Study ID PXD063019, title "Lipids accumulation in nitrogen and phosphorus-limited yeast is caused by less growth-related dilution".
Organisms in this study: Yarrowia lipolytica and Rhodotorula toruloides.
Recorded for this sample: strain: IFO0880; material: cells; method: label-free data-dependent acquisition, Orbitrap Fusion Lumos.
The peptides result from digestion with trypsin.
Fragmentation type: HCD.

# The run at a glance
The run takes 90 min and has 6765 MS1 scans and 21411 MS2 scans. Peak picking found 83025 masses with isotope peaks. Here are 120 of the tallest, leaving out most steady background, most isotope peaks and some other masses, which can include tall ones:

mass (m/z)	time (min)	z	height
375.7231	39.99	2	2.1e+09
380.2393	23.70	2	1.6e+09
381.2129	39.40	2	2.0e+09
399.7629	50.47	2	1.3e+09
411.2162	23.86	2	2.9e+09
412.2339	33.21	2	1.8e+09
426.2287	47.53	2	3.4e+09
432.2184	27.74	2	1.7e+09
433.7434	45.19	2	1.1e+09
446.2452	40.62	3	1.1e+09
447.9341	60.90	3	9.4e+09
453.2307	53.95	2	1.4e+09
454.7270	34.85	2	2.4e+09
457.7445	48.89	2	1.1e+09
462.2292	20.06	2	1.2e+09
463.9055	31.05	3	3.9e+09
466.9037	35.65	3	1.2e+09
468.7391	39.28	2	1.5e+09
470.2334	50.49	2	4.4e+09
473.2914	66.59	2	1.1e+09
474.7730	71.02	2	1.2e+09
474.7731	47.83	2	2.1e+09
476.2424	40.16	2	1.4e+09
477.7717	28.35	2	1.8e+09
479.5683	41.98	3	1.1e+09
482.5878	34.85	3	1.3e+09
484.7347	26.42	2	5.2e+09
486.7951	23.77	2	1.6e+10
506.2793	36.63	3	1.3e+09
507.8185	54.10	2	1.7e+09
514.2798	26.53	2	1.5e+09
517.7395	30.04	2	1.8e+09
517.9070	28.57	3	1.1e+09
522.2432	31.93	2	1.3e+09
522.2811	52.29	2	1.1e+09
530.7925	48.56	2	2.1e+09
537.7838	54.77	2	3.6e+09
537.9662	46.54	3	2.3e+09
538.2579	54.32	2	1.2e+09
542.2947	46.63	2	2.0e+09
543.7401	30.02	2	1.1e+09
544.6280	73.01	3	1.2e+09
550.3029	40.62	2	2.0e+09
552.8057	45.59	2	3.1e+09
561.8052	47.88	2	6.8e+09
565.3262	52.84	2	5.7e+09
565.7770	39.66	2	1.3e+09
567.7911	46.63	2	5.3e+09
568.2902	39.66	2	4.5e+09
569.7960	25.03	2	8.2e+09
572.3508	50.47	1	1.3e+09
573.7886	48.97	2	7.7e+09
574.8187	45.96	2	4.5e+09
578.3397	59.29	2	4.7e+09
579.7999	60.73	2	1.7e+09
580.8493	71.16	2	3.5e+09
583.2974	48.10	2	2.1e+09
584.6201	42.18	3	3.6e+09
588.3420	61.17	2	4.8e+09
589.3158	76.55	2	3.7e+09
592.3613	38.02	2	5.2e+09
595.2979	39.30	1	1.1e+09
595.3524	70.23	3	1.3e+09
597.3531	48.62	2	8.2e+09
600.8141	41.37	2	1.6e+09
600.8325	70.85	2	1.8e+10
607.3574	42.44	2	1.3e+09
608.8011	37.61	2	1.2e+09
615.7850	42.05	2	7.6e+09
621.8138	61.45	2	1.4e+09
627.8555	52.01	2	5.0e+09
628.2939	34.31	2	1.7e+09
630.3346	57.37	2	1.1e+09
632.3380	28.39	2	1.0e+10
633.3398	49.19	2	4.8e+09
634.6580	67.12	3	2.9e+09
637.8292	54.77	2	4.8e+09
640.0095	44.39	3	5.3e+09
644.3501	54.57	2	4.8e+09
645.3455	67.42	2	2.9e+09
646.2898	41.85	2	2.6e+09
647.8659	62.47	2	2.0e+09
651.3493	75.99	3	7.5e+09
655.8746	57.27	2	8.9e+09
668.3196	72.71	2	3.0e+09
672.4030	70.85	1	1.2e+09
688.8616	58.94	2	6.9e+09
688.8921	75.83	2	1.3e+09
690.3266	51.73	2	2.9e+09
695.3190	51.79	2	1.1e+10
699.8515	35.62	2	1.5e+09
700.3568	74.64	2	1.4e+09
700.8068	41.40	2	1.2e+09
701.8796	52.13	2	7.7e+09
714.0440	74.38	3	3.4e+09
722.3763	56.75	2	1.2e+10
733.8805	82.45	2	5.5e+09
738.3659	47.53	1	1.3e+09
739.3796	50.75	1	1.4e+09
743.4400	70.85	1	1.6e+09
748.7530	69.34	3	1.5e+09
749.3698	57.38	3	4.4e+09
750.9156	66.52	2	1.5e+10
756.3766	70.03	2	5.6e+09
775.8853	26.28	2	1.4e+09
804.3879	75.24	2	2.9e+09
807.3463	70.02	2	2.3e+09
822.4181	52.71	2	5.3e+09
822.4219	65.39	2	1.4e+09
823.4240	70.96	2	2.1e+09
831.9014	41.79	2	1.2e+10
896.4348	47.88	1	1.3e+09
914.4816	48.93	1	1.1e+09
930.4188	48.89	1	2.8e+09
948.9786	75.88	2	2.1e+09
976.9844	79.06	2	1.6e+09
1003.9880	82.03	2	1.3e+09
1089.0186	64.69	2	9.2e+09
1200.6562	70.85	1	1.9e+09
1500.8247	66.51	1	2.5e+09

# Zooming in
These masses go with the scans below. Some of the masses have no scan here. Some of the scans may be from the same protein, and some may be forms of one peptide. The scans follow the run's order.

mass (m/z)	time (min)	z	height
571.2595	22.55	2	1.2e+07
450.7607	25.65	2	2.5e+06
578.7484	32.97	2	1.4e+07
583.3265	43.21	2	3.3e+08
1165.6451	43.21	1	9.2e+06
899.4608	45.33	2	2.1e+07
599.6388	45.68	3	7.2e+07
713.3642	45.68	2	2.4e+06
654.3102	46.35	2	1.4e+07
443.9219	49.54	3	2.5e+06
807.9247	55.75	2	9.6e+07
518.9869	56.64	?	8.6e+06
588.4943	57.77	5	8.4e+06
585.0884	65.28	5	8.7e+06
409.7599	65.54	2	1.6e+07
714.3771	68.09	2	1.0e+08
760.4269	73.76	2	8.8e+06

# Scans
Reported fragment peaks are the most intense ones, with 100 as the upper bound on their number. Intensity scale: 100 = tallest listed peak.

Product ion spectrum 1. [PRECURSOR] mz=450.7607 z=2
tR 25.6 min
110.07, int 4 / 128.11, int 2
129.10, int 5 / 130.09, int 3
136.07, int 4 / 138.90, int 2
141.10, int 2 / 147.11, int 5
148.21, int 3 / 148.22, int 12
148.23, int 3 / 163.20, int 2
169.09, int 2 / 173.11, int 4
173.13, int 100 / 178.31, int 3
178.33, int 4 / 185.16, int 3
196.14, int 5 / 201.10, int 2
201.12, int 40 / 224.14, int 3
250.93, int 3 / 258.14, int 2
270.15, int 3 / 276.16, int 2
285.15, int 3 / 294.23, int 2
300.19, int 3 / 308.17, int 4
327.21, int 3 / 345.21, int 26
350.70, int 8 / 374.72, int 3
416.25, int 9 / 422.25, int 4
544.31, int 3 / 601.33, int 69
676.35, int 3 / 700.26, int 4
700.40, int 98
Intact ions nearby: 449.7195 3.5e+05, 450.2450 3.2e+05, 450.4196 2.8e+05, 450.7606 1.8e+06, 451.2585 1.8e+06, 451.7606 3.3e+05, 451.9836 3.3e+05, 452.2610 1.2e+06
Marked peaks: y1-H2O = 129.10, y1-NH3 = 130.09, y1 = 147.11, a2 = 173.13, b2 = 201.12, internal APT = 270.15, internal VGQ = 285.15, b3 = 300.19, y3-H2O = 327.21, y3 = 345.21, y7(2+) = 350.70, y4 = 416.25, y5 = 544.31, y6 = 601.33, y7 = 700.40
Leading candidate: SLVGQAPTK
Confidence in the match: confident, 99%
From: Nucleolar protein 58 (AAT19DRAFT_9225, A0A2T0AJG6)

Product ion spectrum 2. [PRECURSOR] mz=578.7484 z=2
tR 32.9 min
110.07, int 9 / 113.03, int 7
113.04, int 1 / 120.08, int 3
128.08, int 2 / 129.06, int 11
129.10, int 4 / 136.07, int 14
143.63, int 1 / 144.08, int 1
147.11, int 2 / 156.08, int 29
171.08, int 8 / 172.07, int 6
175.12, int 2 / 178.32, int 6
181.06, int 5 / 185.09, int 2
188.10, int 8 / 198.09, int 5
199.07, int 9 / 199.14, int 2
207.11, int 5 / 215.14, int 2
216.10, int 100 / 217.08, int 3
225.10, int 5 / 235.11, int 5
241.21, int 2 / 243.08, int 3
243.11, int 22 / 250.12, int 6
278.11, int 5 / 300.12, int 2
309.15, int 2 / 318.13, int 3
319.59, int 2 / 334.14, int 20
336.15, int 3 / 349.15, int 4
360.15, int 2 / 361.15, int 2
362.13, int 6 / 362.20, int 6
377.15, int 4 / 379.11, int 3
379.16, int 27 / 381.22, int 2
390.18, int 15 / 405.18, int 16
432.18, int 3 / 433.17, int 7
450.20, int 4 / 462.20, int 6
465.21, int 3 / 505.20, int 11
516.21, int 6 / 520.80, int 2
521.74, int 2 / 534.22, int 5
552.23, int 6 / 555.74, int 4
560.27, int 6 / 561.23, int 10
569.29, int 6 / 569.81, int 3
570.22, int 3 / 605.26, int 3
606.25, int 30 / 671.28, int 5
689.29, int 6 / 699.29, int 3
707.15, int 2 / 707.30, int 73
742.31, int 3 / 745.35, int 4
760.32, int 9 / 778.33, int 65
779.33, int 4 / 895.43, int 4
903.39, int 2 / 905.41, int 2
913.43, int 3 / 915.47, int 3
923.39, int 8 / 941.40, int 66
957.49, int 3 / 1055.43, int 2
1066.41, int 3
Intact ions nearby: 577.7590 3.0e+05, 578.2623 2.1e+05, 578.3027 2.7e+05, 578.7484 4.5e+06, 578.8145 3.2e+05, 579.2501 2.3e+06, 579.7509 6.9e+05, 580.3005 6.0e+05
Marked peaks: imm H = 110.07, imm F = 120.08, imm Y = 136.07, y1 = 156.08, a2 = 188.10, b2-H2O = 198.09, b2-NH3 = 199.07, internal YA-CO = 207.11, b2 = 216.10, internal TD = 217.08, y2-H2O = 225.10, internal YA = 235.11, y2 = 243.11, internal NY-CO = 250.12, internal NY = 278.11, internal TTD-H2O = 300.12, internal TTD = 318.13, internal YAT = 336.15, internal NYA = 349.15, b3-H2O = 361.15, b3-NH3 = 362.13, b3 = 379.16, y3 = 390.18, b4-H2O = 432.18, b4-NH3 = 433.17, b4 = 450.20, y8-H2O(2+) = 462.20, y4 = 505.20, b5-NH3 = 534.22, y5 = 606.25, y6-H2O = 689.29, y6 = 707.30, y7-H2O = 760.32, y7 = 778.33, y8-H2O = 923.39, y8 = 941.40, y9 = 1055.43
Leading candidate: TNYATTDFSH
Confidence in the match: confident, 99%
From: Nucleolar protein 58 (AAT19DRAFT_9225, A0A2T0AJG6)

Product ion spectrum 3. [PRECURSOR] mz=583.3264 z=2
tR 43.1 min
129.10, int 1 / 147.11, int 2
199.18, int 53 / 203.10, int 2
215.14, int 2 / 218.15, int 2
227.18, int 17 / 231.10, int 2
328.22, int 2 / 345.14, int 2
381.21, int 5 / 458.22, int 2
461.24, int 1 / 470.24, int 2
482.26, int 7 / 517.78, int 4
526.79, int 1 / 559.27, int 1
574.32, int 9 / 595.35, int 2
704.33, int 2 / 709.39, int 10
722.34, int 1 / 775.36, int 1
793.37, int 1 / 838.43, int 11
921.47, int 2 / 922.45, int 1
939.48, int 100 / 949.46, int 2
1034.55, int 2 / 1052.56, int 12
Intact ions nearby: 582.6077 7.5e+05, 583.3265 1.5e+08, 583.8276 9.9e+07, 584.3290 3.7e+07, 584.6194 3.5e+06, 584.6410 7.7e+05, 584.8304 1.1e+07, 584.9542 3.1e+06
Marked peaks: y1-H2O = 129.10, y1 = 147.11, a2 = 199.18, internal TE-CO = 203.10, internal IT = 215.14, y2 = 218.15, b2 = 227.18, internal TE = 231.10, b3 = 328.22, internal TEN = 345.14, y3 = 381.21, internal ITEN = 458.22, y8-H2O(2+) = 461.24, y8(2+) = 470.24, y4 = 482.26, y9-H2O(2+) = 517.78, y9(2+) = 526.79, p-H2O(2+) = 574.32, y5 = 595.35, y6 = 709.39, y7 = 838.43, y8-H2O = 921.47, y8-NH3 = 922.45, y8 = 939.48, y9-H2O = 1034.55, y9 = 1052.56
Leading candidate: IITENITYAK
Confidence in the match: confident, 99%
From: Nucleolar protein 58 (AAT19DRAFT_9225, A0A2T0AJG6)

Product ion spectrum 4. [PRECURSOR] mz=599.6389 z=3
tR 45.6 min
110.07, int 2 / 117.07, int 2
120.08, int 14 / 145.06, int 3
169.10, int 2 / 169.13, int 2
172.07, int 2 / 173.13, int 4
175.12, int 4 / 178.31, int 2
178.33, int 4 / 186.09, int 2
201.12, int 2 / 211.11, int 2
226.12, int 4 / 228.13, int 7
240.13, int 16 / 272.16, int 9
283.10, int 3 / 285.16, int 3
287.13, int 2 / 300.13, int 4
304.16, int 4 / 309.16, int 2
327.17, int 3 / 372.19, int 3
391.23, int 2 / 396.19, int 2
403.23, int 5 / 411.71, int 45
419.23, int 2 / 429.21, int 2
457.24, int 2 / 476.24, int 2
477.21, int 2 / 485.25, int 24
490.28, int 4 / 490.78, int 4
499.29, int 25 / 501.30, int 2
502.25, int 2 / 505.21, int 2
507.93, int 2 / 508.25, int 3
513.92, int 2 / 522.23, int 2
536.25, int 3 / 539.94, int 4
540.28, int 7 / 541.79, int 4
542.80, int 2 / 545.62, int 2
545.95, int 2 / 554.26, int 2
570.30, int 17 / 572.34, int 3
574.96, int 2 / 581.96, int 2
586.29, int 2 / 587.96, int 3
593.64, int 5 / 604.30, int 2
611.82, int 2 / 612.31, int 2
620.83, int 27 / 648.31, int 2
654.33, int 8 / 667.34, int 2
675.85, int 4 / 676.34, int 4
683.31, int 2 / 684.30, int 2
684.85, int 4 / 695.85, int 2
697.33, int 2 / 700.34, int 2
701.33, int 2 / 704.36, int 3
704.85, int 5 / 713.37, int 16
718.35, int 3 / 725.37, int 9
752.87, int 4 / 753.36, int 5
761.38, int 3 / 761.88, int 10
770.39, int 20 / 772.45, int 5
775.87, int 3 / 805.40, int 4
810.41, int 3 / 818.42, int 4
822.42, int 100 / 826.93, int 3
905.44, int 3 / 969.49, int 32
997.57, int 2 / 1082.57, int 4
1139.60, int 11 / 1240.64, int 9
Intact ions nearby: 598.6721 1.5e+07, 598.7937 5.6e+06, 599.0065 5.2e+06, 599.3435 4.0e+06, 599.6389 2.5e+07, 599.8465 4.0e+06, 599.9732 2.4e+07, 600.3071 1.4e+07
Marked peaks: imm H = 110.07, a2 = 117.07, imm F = 120.08, b2 = 145.06, internal PA = 169.10, internal NG = 172.07, internal SL-CO = 173.13, y1 = 175.12, internal GQ = 186.09, internal SL = 201.12, internal LN = 228.13, b3-H2O = 240.13, internal TGL = 272.16, internal LNG = 285.16, y2-NH3 = 287.13, internal NGQ = 300.13, y2 = 304.16, b4 = 372.19, y3 = 403.23, y7(2+) = 411.71, internal TGLF = 419.23, b5 = 429.21, y8(2+) = 485.25, y14(3+) = 513.92, y9(2+) = 541.79, y10(2+) = 570.30, p-H2O(3+) = 593.64, y11-H2O(2+) = 611.82, y11-NH3(2+) = 612.31, y11(2+) = 620.83, internal PANHVE = 648.31, y5 = 654.33, y12-H2O(2+) = 675.85, y12-NH3(2+) = 676.34, y12(2+) = 684.85, b8-H2O = 697.33, y13-H2O(2+) = 704.36, y13-NH3(2+) = 704.85, y13(2+) = 713.37, y6 = 725.37, y14-H2O(2+) = 761.38, y14-NH3(2+) = 761.88, y14(2+) = 770.39, y7-NH3 = 805.40, b9-H2O = 810.41, y15-NH3(2+) = 818.42, y7 = 822.42, y15(2+) = 826.93, y8 = 969.49, y9 = 1082.57, y10 = 1139.60, y11 = 1240.64
Leading candidate: GSLNGQTGLFPANHVER
Confidence in the match: confident, 99%
From: SH3 domain-containing protein (AAT19DRAFT_11225, A0A2S9ZXI8)

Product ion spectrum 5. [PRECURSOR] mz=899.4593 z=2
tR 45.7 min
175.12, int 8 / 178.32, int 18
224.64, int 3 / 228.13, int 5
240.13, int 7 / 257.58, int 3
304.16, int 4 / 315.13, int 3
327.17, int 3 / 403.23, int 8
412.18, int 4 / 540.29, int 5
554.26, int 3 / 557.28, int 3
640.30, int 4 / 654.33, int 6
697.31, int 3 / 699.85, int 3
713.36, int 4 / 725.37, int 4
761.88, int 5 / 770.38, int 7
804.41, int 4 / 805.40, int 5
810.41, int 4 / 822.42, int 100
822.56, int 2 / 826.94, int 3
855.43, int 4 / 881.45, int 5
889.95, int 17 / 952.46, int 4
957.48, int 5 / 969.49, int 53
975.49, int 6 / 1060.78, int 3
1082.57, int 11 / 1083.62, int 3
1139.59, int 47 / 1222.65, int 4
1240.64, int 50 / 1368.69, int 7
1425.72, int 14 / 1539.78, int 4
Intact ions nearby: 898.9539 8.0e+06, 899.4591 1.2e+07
Marked peaks: y1 = 175.12, internal LN = 228.13, b3-H2O = 240.13, y2 = 304.16, y3 = 403.23, b5-NH3 = 412.18, y4 = 540.29, b6 = 557.28, b7-H2O = 640.30, y5 = 654.33, y13(2+) = 713.36, y6 = 725.37, y14-NH3(2+) = 761.88, y14(2+) = 770.38, y7-H2O = 804.41, y7-NH3 = 805.40, b9-H2O = 810.41, y7 = 822.42, y15(2+) = 826.94, p-H2O(2+) = 889.95, y8-NH3 = 952.46, b10-H2O = 957.48, y8 = 969.49, b10 = 975.49, y9 = 1082.57, y10 = 1139.59, y11-H2O = 1222.65, y11 = 1240.64, y12 = 1368.69, y13 = 1425.72, y14 = 1539.78
Leading candidate: GSLNGQTGLFPANHVER via the M+1 peak
Confidence in the match: confident, 99%
From: SH3 domain-containing protein (AAT19DRAFT_11225, A0A2S9ZXI8)

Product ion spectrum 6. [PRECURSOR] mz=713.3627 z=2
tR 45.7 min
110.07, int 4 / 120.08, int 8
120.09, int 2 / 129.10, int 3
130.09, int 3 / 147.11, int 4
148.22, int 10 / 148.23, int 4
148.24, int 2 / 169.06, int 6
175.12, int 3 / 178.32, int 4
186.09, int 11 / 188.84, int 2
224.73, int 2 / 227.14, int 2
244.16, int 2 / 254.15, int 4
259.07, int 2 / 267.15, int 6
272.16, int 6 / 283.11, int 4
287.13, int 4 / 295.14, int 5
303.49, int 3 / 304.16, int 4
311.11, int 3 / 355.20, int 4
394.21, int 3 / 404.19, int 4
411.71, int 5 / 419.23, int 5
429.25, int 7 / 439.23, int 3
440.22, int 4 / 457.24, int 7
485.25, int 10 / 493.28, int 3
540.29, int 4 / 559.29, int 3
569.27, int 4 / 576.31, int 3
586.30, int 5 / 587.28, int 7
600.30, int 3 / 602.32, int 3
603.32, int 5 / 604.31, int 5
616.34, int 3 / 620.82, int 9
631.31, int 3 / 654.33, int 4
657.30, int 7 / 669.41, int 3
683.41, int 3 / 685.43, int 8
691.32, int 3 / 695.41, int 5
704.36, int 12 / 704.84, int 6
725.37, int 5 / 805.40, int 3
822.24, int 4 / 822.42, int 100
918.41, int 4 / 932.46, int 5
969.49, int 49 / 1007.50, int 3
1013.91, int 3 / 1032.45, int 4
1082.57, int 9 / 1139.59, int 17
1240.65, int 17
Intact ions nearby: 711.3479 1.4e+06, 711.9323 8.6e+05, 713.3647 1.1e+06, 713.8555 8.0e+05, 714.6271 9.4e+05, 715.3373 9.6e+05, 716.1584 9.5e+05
Compared with scan 4, this peptide measures about 371.18 Da lighter. The two peak together, so the shorter may have broken off the longer in the ion source. Recurring here: that scan's y7, y7(2+), y8, y8(2+), y9, y10, y11 and y11(2+).
Marked peaks: imm H = 110.07, imm F = 120.08, b2-NH3 = 169.06, y1 = 175.12, b2 = 186.09, internal TGL-H2O = 254.15, internal TGL = 272.16, b3 = 287.13, y2 = 304.16, y7(2+) = 411.71, internal TGLF = 419.23, a5 = 429.25, b5-H2O = 439.23, b5-NH3 = 440.22, b5 = 457.24, y8(2+) = 485.25, y4 = 540.29, a6 = 576.31, b6-H2O = 586.30, b6-NH3 = 587.28, b6 = 604.31, y11(2+) = 620.82, y5 = 654.33, p-H2O(2+) = 704.36, y6 = 725.37, y7-NH3 = 805.40, y7 = 822.42, y8 = 969.49, y9 = 1082.57, y10 = 1139.59, y11 = 1240.65
Leading candidate: GQTGLFPANHVER
Confidence in the match: confident, 99%
From: SH3 domain-containing protein (AAT19DRAFT_11225, A0A2S9ZXI8)

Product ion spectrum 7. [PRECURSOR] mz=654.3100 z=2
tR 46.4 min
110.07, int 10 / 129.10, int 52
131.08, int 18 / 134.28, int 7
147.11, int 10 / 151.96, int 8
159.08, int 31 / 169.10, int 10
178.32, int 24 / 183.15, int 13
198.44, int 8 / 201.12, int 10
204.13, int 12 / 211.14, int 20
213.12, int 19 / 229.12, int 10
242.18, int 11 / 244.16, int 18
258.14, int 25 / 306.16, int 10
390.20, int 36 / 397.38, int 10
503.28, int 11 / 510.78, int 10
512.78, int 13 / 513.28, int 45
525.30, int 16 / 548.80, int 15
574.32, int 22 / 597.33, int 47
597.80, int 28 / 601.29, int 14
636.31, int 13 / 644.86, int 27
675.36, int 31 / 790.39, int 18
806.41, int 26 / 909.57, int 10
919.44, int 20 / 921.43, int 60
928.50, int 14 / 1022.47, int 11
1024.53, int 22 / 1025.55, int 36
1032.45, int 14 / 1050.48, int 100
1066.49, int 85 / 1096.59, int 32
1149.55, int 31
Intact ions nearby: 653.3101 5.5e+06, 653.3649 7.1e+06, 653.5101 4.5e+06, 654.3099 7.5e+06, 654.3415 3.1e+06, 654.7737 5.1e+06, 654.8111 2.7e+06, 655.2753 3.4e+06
Marked peaks: y1-H2O = 129.10, a2 = 131.08, y1 = 147.11, b2 = 159.08, y2 = 204.13, b3 = 258.14, y4 = 390.20, y5 = 503.28, y6 = 574.32, y7 = 675.36, y8 = 806.41, y9 = 921.43, y10-H2O = 1032.45, y10 = 1050.48, y11 = 1149.55
Leading candidate: SAVEDMTAIGEGK
Confidence in the match: confident, 99%
From: Nucleolar protein 58 (AAT19DRAFT_9225, A0A2T0AJG6)

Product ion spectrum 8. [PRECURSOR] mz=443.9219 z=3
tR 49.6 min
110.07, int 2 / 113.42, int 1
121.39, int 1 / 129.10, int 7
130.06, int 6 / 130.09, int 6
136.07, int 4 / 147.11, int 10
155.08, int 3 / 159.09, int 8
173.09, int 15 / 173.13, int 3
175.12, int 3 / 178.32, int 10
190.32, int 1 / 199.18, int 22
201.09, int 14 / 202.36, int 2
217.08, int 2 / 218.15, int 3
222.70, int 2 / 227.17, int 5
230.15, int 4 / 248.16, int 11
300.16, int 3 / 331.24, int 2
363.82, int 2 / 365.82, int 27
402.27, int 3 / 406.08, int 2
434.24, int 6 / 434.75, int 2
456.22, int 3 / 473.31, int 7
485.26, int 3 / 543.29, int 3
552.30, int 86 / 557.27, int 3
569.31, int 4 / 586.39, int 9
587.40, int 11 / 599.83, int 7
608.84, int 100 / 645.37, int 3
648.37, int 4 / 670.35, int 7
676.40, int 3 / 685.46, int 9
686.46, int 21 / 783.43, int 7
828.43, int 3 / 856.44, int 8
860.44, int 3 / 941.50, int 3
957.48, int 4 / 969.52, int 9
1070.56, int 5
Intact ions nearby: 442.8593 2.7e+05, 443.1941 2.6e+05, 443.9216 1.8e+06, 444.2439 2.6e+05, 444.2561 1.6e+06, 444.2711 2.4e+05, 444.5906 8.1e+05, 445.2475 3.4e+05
Marked peaks: y1-H2O = 129.10, y1-NH3 = 130.09, y1 = 147.11, imm W = 159.09, a2 = 199.18, internal DT = 217.08, b2 = 227.17, y2-H2O = 230.15, y2 = 248.16, y3 = 434.24, internal SRPD = 456.22, y9-H2O(2+) = 543.29, y9(2+) = 552.30, y10-H2O(2+) = 599.83, y10(2+) = 608.84, y5 = 648.37, b7 = 783.43, y7 = 860.44
Leading candidate: ILSRPDTLWTK
Confidence in the match: confident, 99%
From: Acyl-CoA N-acyltransferase (FGENESH: predicted gene_7.71, A0A0K3CH26)

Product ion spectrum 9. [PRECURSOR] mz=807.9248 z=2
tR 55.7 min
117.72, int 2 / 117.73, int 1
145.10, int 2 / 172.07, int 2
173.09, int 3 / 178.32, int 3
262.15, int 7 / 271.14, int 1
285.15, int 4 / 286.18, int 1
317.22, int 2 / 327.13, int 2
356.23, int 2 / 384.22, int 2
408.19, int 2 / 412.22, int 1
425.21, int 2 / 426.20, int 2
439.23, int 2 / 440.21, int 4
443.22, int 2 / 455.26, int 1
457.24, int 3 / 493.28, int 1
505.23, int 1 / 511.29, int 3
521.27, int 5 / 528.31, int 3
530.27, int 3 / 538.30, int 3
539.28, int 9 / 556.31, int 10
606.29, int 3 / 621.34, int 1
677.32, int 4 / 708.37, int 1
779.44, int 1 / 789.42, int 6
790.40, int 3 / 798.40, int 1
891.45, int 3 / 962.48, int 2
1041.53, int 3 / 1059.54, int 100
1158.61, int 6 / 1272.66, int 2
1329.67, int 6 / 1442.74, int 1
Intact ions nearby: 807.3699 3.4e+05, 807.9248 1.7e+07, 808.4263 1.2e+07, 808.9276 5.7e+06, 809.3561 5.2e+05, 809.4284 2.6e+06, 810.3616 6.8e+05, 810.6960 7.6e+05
Marked peaks: a2 = 145.10, internal GN = 172.07, b2 = 173.09, y2 = 262.15, internal GNV = 271.14, internal LGN = 285.15, b3 = 286.18, internal LGNV = 384.22, b5-H2O = 439.23, b5-NH3 = 440.21, b5 = 457.24, y5 = 505.23, y11-H2O(2+) = 521.27, a6 = 528.31, y11(2+) = 530.27, b6-H2O = 538.30, b6-NH3 = 539.28, b6 = 556.31, y6 = 606.29, y7 = 677.32, y8 = 790.40, y9 = 891.45, y10 = 962.48, y11-H2O = 1041.53, y11 = 1059.54, y12 = 1158.61, y13 = 1272.66, y14 = 1329.67
Leading candidate: TALGNVPATLATGADSR
Confidence in the match: confident, 99%
From: Proteasome 26S subunit (FGENESH: predicted gene_5.108, A0A0K3CDM6)

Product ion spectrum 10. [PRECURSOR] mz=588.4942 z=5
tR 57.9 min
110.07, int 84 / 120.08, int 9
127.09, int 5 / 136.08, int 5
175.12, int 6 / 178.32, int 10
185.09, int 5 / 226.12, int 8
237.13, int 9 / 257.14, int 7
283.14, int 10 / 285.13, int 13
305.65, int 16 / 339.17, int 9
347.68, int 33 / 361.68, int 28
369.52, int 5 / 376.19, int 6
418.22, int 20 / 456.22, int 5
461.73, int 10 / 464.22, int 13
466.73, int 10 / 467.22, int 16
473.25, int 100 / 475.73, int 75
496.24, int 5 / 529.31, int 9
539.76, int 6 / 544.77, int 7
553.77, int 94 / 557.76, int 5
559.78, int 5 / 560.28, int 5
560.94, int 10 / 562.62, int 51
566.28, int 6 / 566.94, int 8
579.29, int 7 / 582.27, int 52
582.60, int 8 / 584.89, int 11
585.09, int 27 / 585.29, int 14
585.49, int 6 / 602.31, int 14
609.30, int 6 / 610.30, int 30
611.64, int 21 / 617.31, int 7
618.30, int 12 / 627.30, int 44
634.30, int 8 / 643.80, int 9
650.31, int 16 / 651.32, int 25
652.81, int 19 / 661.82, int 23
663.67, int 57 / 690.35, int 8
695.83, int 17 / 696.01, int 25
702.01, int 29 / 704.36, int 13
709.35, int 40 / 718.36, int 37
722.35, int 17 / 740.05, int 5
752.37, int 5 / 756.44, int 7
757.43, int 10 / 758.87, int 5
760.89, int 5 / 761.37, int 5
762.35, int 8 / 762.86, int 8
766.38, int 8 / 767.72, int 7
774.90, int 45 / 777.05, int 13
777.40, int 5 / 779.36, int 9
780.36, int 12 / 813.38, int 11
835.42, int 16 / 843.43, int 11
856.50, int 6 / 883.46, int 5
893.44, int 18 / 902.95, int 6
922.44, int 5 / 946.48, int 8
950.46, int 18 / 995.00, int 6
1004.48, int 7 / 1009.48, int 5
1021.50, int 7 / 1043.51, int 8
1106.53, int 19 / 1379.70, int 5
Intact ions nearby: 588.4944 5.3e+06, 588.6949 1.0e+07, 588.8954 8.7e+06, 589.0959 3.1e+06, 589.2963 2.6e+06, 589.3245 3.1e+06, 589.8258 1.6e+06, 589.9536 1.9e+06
Marked peaks: imm H = 110.07, imm F = 120.08, y1 = 175.12, internal PS = 185.09, internal PQ = 226.12, y4(2+) = 237.13, internal HF-CO = 257.14, internal HF = 285.13, y5(2+) = 305.65, b5(2+) = 361.68, y10(3+) = 369.52, y3 = 376.19, b6(2+) = 418.22, y4-NH3 = 456.22, y8(2+) = 461.73, y12(3+) = 464.22, b7-H2O(2+) = 466.73, b7-NH3(2+) = 467.22, y4 = 473.25, b7(2+) = 475.73, y9-H2O(2+) = 496.24, y10-H2O(2+) = 544.77, y10(2+) = 553.77, b14(3+) = 562.62, p-H2O(5+) = 584.89, p-NH3(5+) = 585.09, b4 = 585.29, y16(3+) = 602.31, b10-H2O(2+) = 609.30, y5 = 610.30, b15(3+) = 611.64, b10(2+) = 618.30, y11(2+) = 627.30, internal PSSPQH = 634.30, b11-H2O(2+) = 652.81, b11(2+) = 661.82, y18(3+) = 663.67, y12(2+) = 695.83, b18(3+) = 702.01, b12-H2O(2+) = 709.35, b12(2+) = 718.36, b5 = 722.35, y13(2+) = 752.37, b13-NH3(2+) = 766.38, b13(2+) = 774.90, b20(3+) = 777.05, b14(2+) = 843.43, y16(2+) = 902.95, y17(2+) = 946.48, b7 = 950.46, y18(2+) = 995.00, y9 = 1009.48, b18-H2O(2+) = 1043.51, y10 = 1106.53
Leading candidate: QRNWHLDPSTSLLHFPSSPQHPSNR
Confidence in the match: confident, 99%
From: Proteasome 26S subunit (FGENESH: predicted gene_5.108, A0A0K3CDM6)

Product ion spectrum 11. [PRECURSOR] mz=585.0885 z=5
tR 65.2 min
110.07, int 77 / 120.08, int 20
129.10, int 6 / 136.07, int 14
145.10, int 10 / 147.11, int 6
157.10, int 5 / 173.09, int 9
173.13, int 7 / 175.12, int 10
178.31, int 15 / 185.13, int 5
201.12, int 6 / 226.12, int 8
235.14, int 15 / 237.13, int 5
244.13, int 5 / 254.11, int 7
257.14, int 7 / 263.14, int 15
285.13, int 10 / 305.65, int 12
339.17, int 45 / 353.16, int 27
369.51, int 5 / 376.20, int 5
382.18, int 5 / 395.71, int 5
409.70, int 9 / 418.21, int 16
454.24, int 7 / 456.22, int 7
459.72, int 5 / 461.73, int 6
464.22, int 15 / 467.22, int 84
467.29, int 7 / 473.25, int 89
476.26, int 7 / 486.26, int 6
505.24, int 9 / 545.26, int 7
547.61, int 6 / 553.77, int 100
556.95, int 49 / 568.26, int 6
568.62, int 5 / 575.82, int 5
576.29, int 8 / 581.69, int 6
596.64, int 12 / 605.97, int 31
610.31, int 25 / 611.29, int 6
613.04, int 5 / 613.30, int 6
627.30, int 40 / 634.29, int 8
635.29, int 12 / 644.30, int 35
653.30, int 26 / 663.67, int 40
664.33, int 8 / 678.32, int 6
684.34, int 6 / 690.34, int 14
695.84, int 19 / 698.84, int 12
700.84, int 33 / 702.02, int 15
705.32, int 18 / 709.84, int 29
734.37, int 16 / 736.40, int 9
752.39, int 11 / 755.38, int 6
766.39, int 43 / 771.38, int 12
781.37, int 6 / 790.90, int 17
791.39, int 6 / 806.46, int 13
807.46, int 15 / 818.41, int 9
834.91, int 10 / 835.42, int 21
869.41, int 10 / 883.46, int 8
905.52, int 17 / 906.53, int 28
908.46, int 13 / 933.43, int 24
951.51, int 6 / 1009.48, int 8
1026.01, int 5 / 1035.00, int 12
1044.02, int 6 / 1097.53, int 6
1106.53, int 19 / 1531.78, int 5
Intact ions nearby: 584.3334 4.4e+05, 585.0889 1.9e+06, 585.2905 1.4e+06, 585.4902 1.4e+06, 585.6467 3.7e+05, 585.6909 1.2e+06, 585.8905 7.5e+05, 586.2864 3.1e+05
Compared with scan 10, the neutral mass is about 17.03 Da lighter. Recurring here: scan 10's y9, y10, y10(2+), y10(3+), y11(2+), y12(2+), y12(3+) and y18(3+). Shifted by that mass, divided by the ion's charge: that scan's b4 to 568.26, b5 to 705.32, b5(2+) to 353.16, b6(2+) to 409.70, b7 to 933.43.
Marked peaks: imm H = 110.07, imm F = 120.08, internal SL-CO = 173.13, y1 = 175.12, internal SL = 201.12, internal PQ = 226.12, y4(2+) = 237.13, internal HF-CO = 257.14, internal HF = 285.13, y5(2+) = 305.65, b5(2+) = 353.16, y10(3+) = 369.51, y3 = 376.20, b3 = 382.18, b6(2+) = 409.70, y7(2+) = 418.21, y4-NH3 = 456.22, y8(2+) = 461.73, y12(3+) = 464.22, b7(2+) = 467.22, y4 = 473.25, y9(2+) = 505.24, y10-NH3(2+) = 545.26, y10(2+) = 553.77, b14(3+) = 556.95, b4 = 568.26, y15(3+) = 568.62, p-NH3(5+) = 581.69, b15(3+) = 605.97, y5 = 610.31, y11(2+) = 627.30, internal PSSPQH = 634.29, b11-H2O(2+) = 644.30, b11(2+) = 653.30, y18(3+) = 663.67, y12(2+) = 695.84, b12-H2O(2+) = 700.84, y19(3+) = 702.02, b5 = 705.32, b12(2+) = 709.84, b13(2+) = 766.39, b20(3+) = 771.38, b6 = 818.41, b14(2+) = 834.91, y7 = 835.42, b15(2+) = 908.46, b7 = 933.43, y9 = 1009.48, b18-H2O(2+) = 1035.00, b18(2+) = 1044.02, y10 = 1106.53, b13 = 1531.78
Leading candidate: (pyro)-QRNWHLDPSTSLLHFPSSPQHPSNR
Confidence in the match: confident, 99%
From: Proteasome 26S subunit (FGENESH: predicted gene_5.108, A0A0K3CDM6)

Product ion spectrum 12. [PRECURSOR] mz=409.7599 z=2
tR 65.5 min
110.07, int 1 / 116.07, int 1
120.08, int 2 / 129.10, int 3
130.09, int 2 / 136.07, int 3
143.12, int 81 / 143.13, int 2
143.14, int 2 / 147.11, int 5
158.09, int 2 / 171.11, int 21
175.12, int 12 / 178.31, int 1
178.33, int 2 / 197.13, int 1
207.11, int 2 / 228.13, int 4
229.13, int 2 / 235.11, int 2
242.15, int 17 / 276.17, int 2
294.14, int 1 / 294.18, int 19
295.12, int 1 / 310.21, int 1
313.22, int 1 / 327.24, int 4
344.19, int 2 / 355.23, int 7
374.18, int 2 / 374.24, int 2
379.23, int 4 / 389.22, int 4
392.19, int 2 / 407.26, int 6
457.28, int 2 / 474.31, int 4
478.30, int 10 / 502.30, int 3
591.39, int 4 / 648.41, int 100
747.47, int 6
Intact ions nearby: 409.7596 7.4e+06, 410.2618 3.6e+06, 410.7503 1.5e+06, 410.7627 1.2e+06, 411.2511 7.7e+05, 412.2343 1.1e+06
Marked peaks: imm F = 120.08, y1-H2O = 129.10, y1-NH3 = 130.09, a2 = 143.12, y1 = 147.11, b2 = 171.11, b3 = 228.13, internal GLA = 242.15, y2-H2O = 276.17, y2 = 294.18, internal GLAL = 355.23, y7(2+) = 374.24, y3 = 407.26, y4 = 478.30, y5 = 591.39, y6 = 648.41, y7 = 747.47
Leading candidate: AVGLALFK
Confidence in the match: confident, 99%
From: Nucleolar protein 58 (AAT19DRAFT_9225, A0A2T0AJG6)

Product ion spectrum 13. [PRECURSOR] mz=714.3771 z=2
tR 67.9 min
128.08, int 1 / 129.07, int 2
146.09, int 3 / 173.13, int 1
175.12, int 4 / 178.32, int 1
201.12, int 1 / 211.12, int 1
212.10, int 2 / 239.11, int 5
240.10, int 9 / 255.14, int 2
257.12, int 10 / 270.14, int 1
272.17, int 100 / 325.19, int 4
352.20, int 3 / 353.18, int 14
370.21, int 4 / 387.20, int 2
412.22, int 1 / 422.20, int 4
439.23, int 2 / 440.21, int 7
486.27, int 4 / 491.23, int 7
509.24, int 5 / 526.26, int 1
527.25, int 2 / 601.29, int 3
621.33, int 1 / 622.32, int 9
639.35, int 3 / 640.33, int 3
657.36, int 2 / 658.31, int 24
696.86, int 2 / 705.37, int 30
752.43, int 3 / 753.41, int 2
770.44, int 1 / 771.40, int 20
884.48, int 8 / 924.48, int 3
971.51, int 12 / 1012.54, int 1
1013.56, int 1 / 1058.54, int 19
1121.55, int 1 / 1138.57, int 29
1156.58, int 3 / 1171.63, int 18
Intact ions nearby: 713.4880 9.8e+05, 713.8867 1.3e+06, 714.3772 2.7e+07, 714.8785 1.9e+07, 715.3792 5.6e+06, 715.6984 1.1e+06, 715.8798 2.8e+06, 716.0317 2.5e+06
Marked peaks: internal LS-CO = 173.13, y1 = 175.12, internal LS = 201.12, b2-H2O = 239.11, b2-NH3 = 240.10, y2-NH3 = 255.14, b2 = 257.12, y2 = 272.17, b3-H2O = 352.20, b3-NH3 = 353.18, b3 = 370.21, y3 = 387.20, b4-H2O = 439.23, b4-NH3 = 440.21, y4 = 486.27, b5-H2O = 526.26, b5-NH3 = 527.25, y5 = 601.29, b6-H2O = 639.35, b6-NH3 = 640.33, b6 = 657.36, y6 = 658.31, p-H2O(2+) = 705.37, b7-H2O = 752.43, b7-NH3 = 753.41, b7 = 770.44, y7 = 771.40, y8 = 884.48, b9-H2O = 924.48, y9 = 971.51, y10 = 1058.54, b11-H2O = 1138.57, b11 = 1156.58, y11 = 1171.63
Leading candidate: QQLSSLLGDVDPR
Confidence in the match: confident, 99%
From: Nucleolar protein 58 (AAT19DRAFT_9225, A0A2T0AJG6)

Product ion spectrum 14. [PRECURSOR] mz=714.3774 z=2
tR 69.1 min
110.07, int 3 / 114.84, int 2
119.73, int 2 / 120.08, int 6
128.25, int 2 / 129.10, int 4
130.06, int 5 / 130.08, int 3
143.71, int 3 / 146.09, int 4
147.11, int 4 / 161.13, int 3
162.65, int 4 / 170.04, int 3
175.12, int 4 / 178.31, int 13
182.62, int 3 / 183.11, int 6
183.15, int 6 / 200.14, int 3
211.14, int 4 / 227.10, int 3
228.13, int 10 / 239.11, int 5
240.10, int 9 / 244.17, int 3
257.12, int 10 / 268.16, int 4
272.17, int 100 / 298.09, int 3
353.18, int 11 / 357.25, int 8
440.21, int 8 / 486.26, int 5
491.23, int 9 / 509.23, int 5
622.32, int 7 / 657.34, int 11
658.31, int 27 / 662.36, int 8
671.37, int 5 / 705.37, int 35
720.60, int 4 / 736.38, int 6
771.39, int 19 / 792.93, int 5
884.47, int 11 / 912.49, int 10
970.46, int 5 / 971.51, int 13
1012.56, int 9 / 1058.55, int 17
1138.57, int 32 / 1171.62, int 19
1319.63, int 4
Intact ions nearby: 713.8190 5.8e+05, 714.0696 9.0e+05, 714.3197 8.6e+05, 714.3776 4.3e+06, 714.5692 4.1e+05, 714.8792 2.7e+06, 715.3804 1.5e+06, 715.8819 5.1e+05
The same precursor as scan 13. The peaks in common include that scan's y2, y4, y6, y7, y8, y9, y10 and y11.
Marked peaks: y1 = 175.12, b2-H2O = 239.11, b2-NH3 = 240.10, b2 = 257.12, y2 = 272.17, b3-NH3 = 353.18, b4-NH3 = 440.21, y4 = 486.26, y6 = 658.31, p-H2O(2+) = 705.37, y7 = 771.39, y8 = 884.47, y9 = 971.51, y10 = 1058.55, b11-H2O = 1138.57, y11 = 1171.62
Leading candidate: QQLSSLLGDVDPR
Confidence in the match: confident, 99%
From: Nucleolar protein 58 (AAT19DRAFT_9225, A0A2T0AJG6)

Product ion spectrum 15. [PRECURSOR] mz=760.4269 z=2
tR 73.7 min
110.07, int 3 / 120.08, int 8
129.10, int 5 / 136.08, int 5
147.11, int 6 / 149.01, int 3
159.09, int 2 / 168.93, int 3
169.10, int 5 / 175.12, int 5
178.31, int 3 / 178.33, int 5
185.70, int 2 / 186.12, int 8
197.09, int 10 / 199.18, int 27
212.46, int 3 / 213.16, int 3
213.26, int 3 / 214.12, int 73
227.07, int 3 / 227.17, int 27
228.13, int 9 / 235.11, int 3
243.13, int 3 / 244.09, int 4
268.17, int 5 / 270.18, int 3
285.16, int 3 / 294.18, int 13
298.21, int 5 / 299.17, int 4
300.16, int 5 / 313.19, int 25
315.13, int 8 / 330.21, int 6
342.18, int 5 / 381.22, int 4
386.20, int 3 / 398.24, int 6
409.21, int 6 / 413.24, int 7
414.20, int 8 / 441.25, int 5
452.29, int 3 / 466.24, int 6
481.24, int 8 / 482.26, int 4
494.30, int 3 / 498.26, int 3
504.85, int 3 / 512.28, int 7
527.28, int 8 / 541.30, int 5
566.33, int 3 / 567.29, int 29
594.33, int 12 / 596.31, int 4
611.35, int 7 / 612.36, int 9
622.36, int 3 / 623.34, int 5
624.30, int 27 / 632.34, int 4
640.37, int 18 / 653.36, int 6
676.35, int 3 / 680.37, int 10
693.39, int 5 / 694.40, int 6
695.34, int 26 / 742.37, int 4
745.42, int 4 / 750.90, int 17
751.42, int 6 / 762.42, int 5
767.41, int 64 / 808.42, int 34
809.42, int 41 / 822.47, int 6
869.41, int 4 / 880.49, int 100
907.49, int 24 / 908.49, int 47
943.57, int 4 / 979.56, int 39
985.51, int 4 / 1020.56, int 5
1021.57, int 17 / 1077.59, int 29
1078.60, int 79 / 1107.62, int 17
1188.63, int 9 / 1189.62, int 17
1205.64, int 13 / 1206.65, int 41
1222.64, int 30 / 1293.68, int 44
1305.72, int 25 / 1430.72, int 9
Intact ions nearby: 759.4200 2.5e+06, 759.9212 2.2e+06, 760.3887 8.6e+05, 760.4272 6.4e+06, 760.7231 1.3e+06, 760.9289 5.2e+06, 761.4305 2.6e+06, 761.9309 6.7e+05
Marked peaks: imm Y = 136.08, y1 = 175.12, a2 = 199.18, b2 = 227.17, b3 = 298.21, internal LAD = 300.16, internal ADQ = 315.13, b4 = 413.24, internal ADQV = 414.20, y3 = 466.24, y4 = 567.29, b6-H2O = 622.36, b6-NH3 = 623.34, b6 = 640.37, y5 = 680.37, y6 = 767.41, b8-H2O = 822.47, y7 = 880.49, y8 = 979.56, y9 = 1107.62, y10 = 1222.64, y11 = 1293.68
Leading candidate: LLADQVISITQYR
Confidence in the match: confident, 99%
From: Nucleolar protein 58 (AAT19DRAFT_9225, A0A2T0AJG6)

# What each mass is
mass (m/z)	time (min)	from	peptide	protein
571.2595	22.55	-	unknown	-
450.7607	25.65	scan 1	SLVGQAPTK	Nucleolar protein 58 (A0A2T0AJG6)
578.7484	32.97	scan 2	TNYATTDFSH	Nucleolar protein 58 (A0A2T0AJG6)
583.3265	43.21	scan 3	IITENITYAK	Nucleolar protein 58 (A0A2T0AJG6)
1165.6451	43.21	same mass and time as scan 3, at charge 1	IITENITYAK	Nucleolar protein 58 (A0A2T0AJG6)
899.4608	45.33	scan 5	GSLNGQTGLFPANHVER via the M+1 peak	SH3 domain-containing protein (A0A2S9ZXI8)
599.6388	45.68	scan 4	GSLNGQTGLFPANHVER	SH3 domain-containing protein (A0A2S9ZXI8)
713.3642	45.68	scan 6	GQTGLFPANHVER	SH3 domain-containing protein (A0A2S9ZXI8)
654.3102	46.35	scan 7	SAVEDMTAIGEGK	Nucleolar protein 58 (A0A2T0AJG6)
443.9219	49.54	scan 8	ILSRPDTLWTK	Acyl-CoA N-acyltransferase (A0A0K3CH26)
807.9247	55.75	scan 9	TALGNVPATLATGADSR	Proteasome 26S subunit (A0A0K3CDM6)
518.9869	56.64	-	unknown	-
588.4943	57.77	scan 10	QRNWHLDPSTSLLHFPSSPQHPSNR	Proteasome 26S subunit (A0A0K3CDM6)
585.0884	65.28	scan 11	(pyro)-QRNWHLDPSTSLLHFPSSPQHPSNR	Proteasome 26S subunit (A0A0K3CDM6)
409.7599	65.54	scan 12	AVGLALFK	Nucleolar protein 58 (A0A2T0AJG6)
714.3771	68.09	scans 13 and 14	QQLSSLLGDVDPR	Nucleolar protein 58 (A0A2T0AJG6)
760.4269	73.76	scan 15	LLADQVISITQYR	Nucleolar protein 58 (A0A2T0AJG6)

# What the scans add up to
- Scans 1, 2, 3, 7, 12, 13, 14 and 15: 7 peptides of Nucleolar protein 58 (AAT19DRAFT_9225, A0A2T0AJG6). These scans cover residues 8-15, 60-72, 130-142, 206-215, 224-233, 265-277 and 354-362 of its 553 residues.
- Scans 4, 5 and 6: 2 peptides of SH3 domain-containing protein (AAT19DRAFT_11225, A0A2S9ZXI8). These scans cover residues 118-134 of its 253 residues.
- Scans 9, 10 and 11: 2 peptides of Proteasome 26S subunit (FGENESH: predicted gene_5.108, A0A0K3CDM6). These scans cover residues 231-272 of its 294 residues.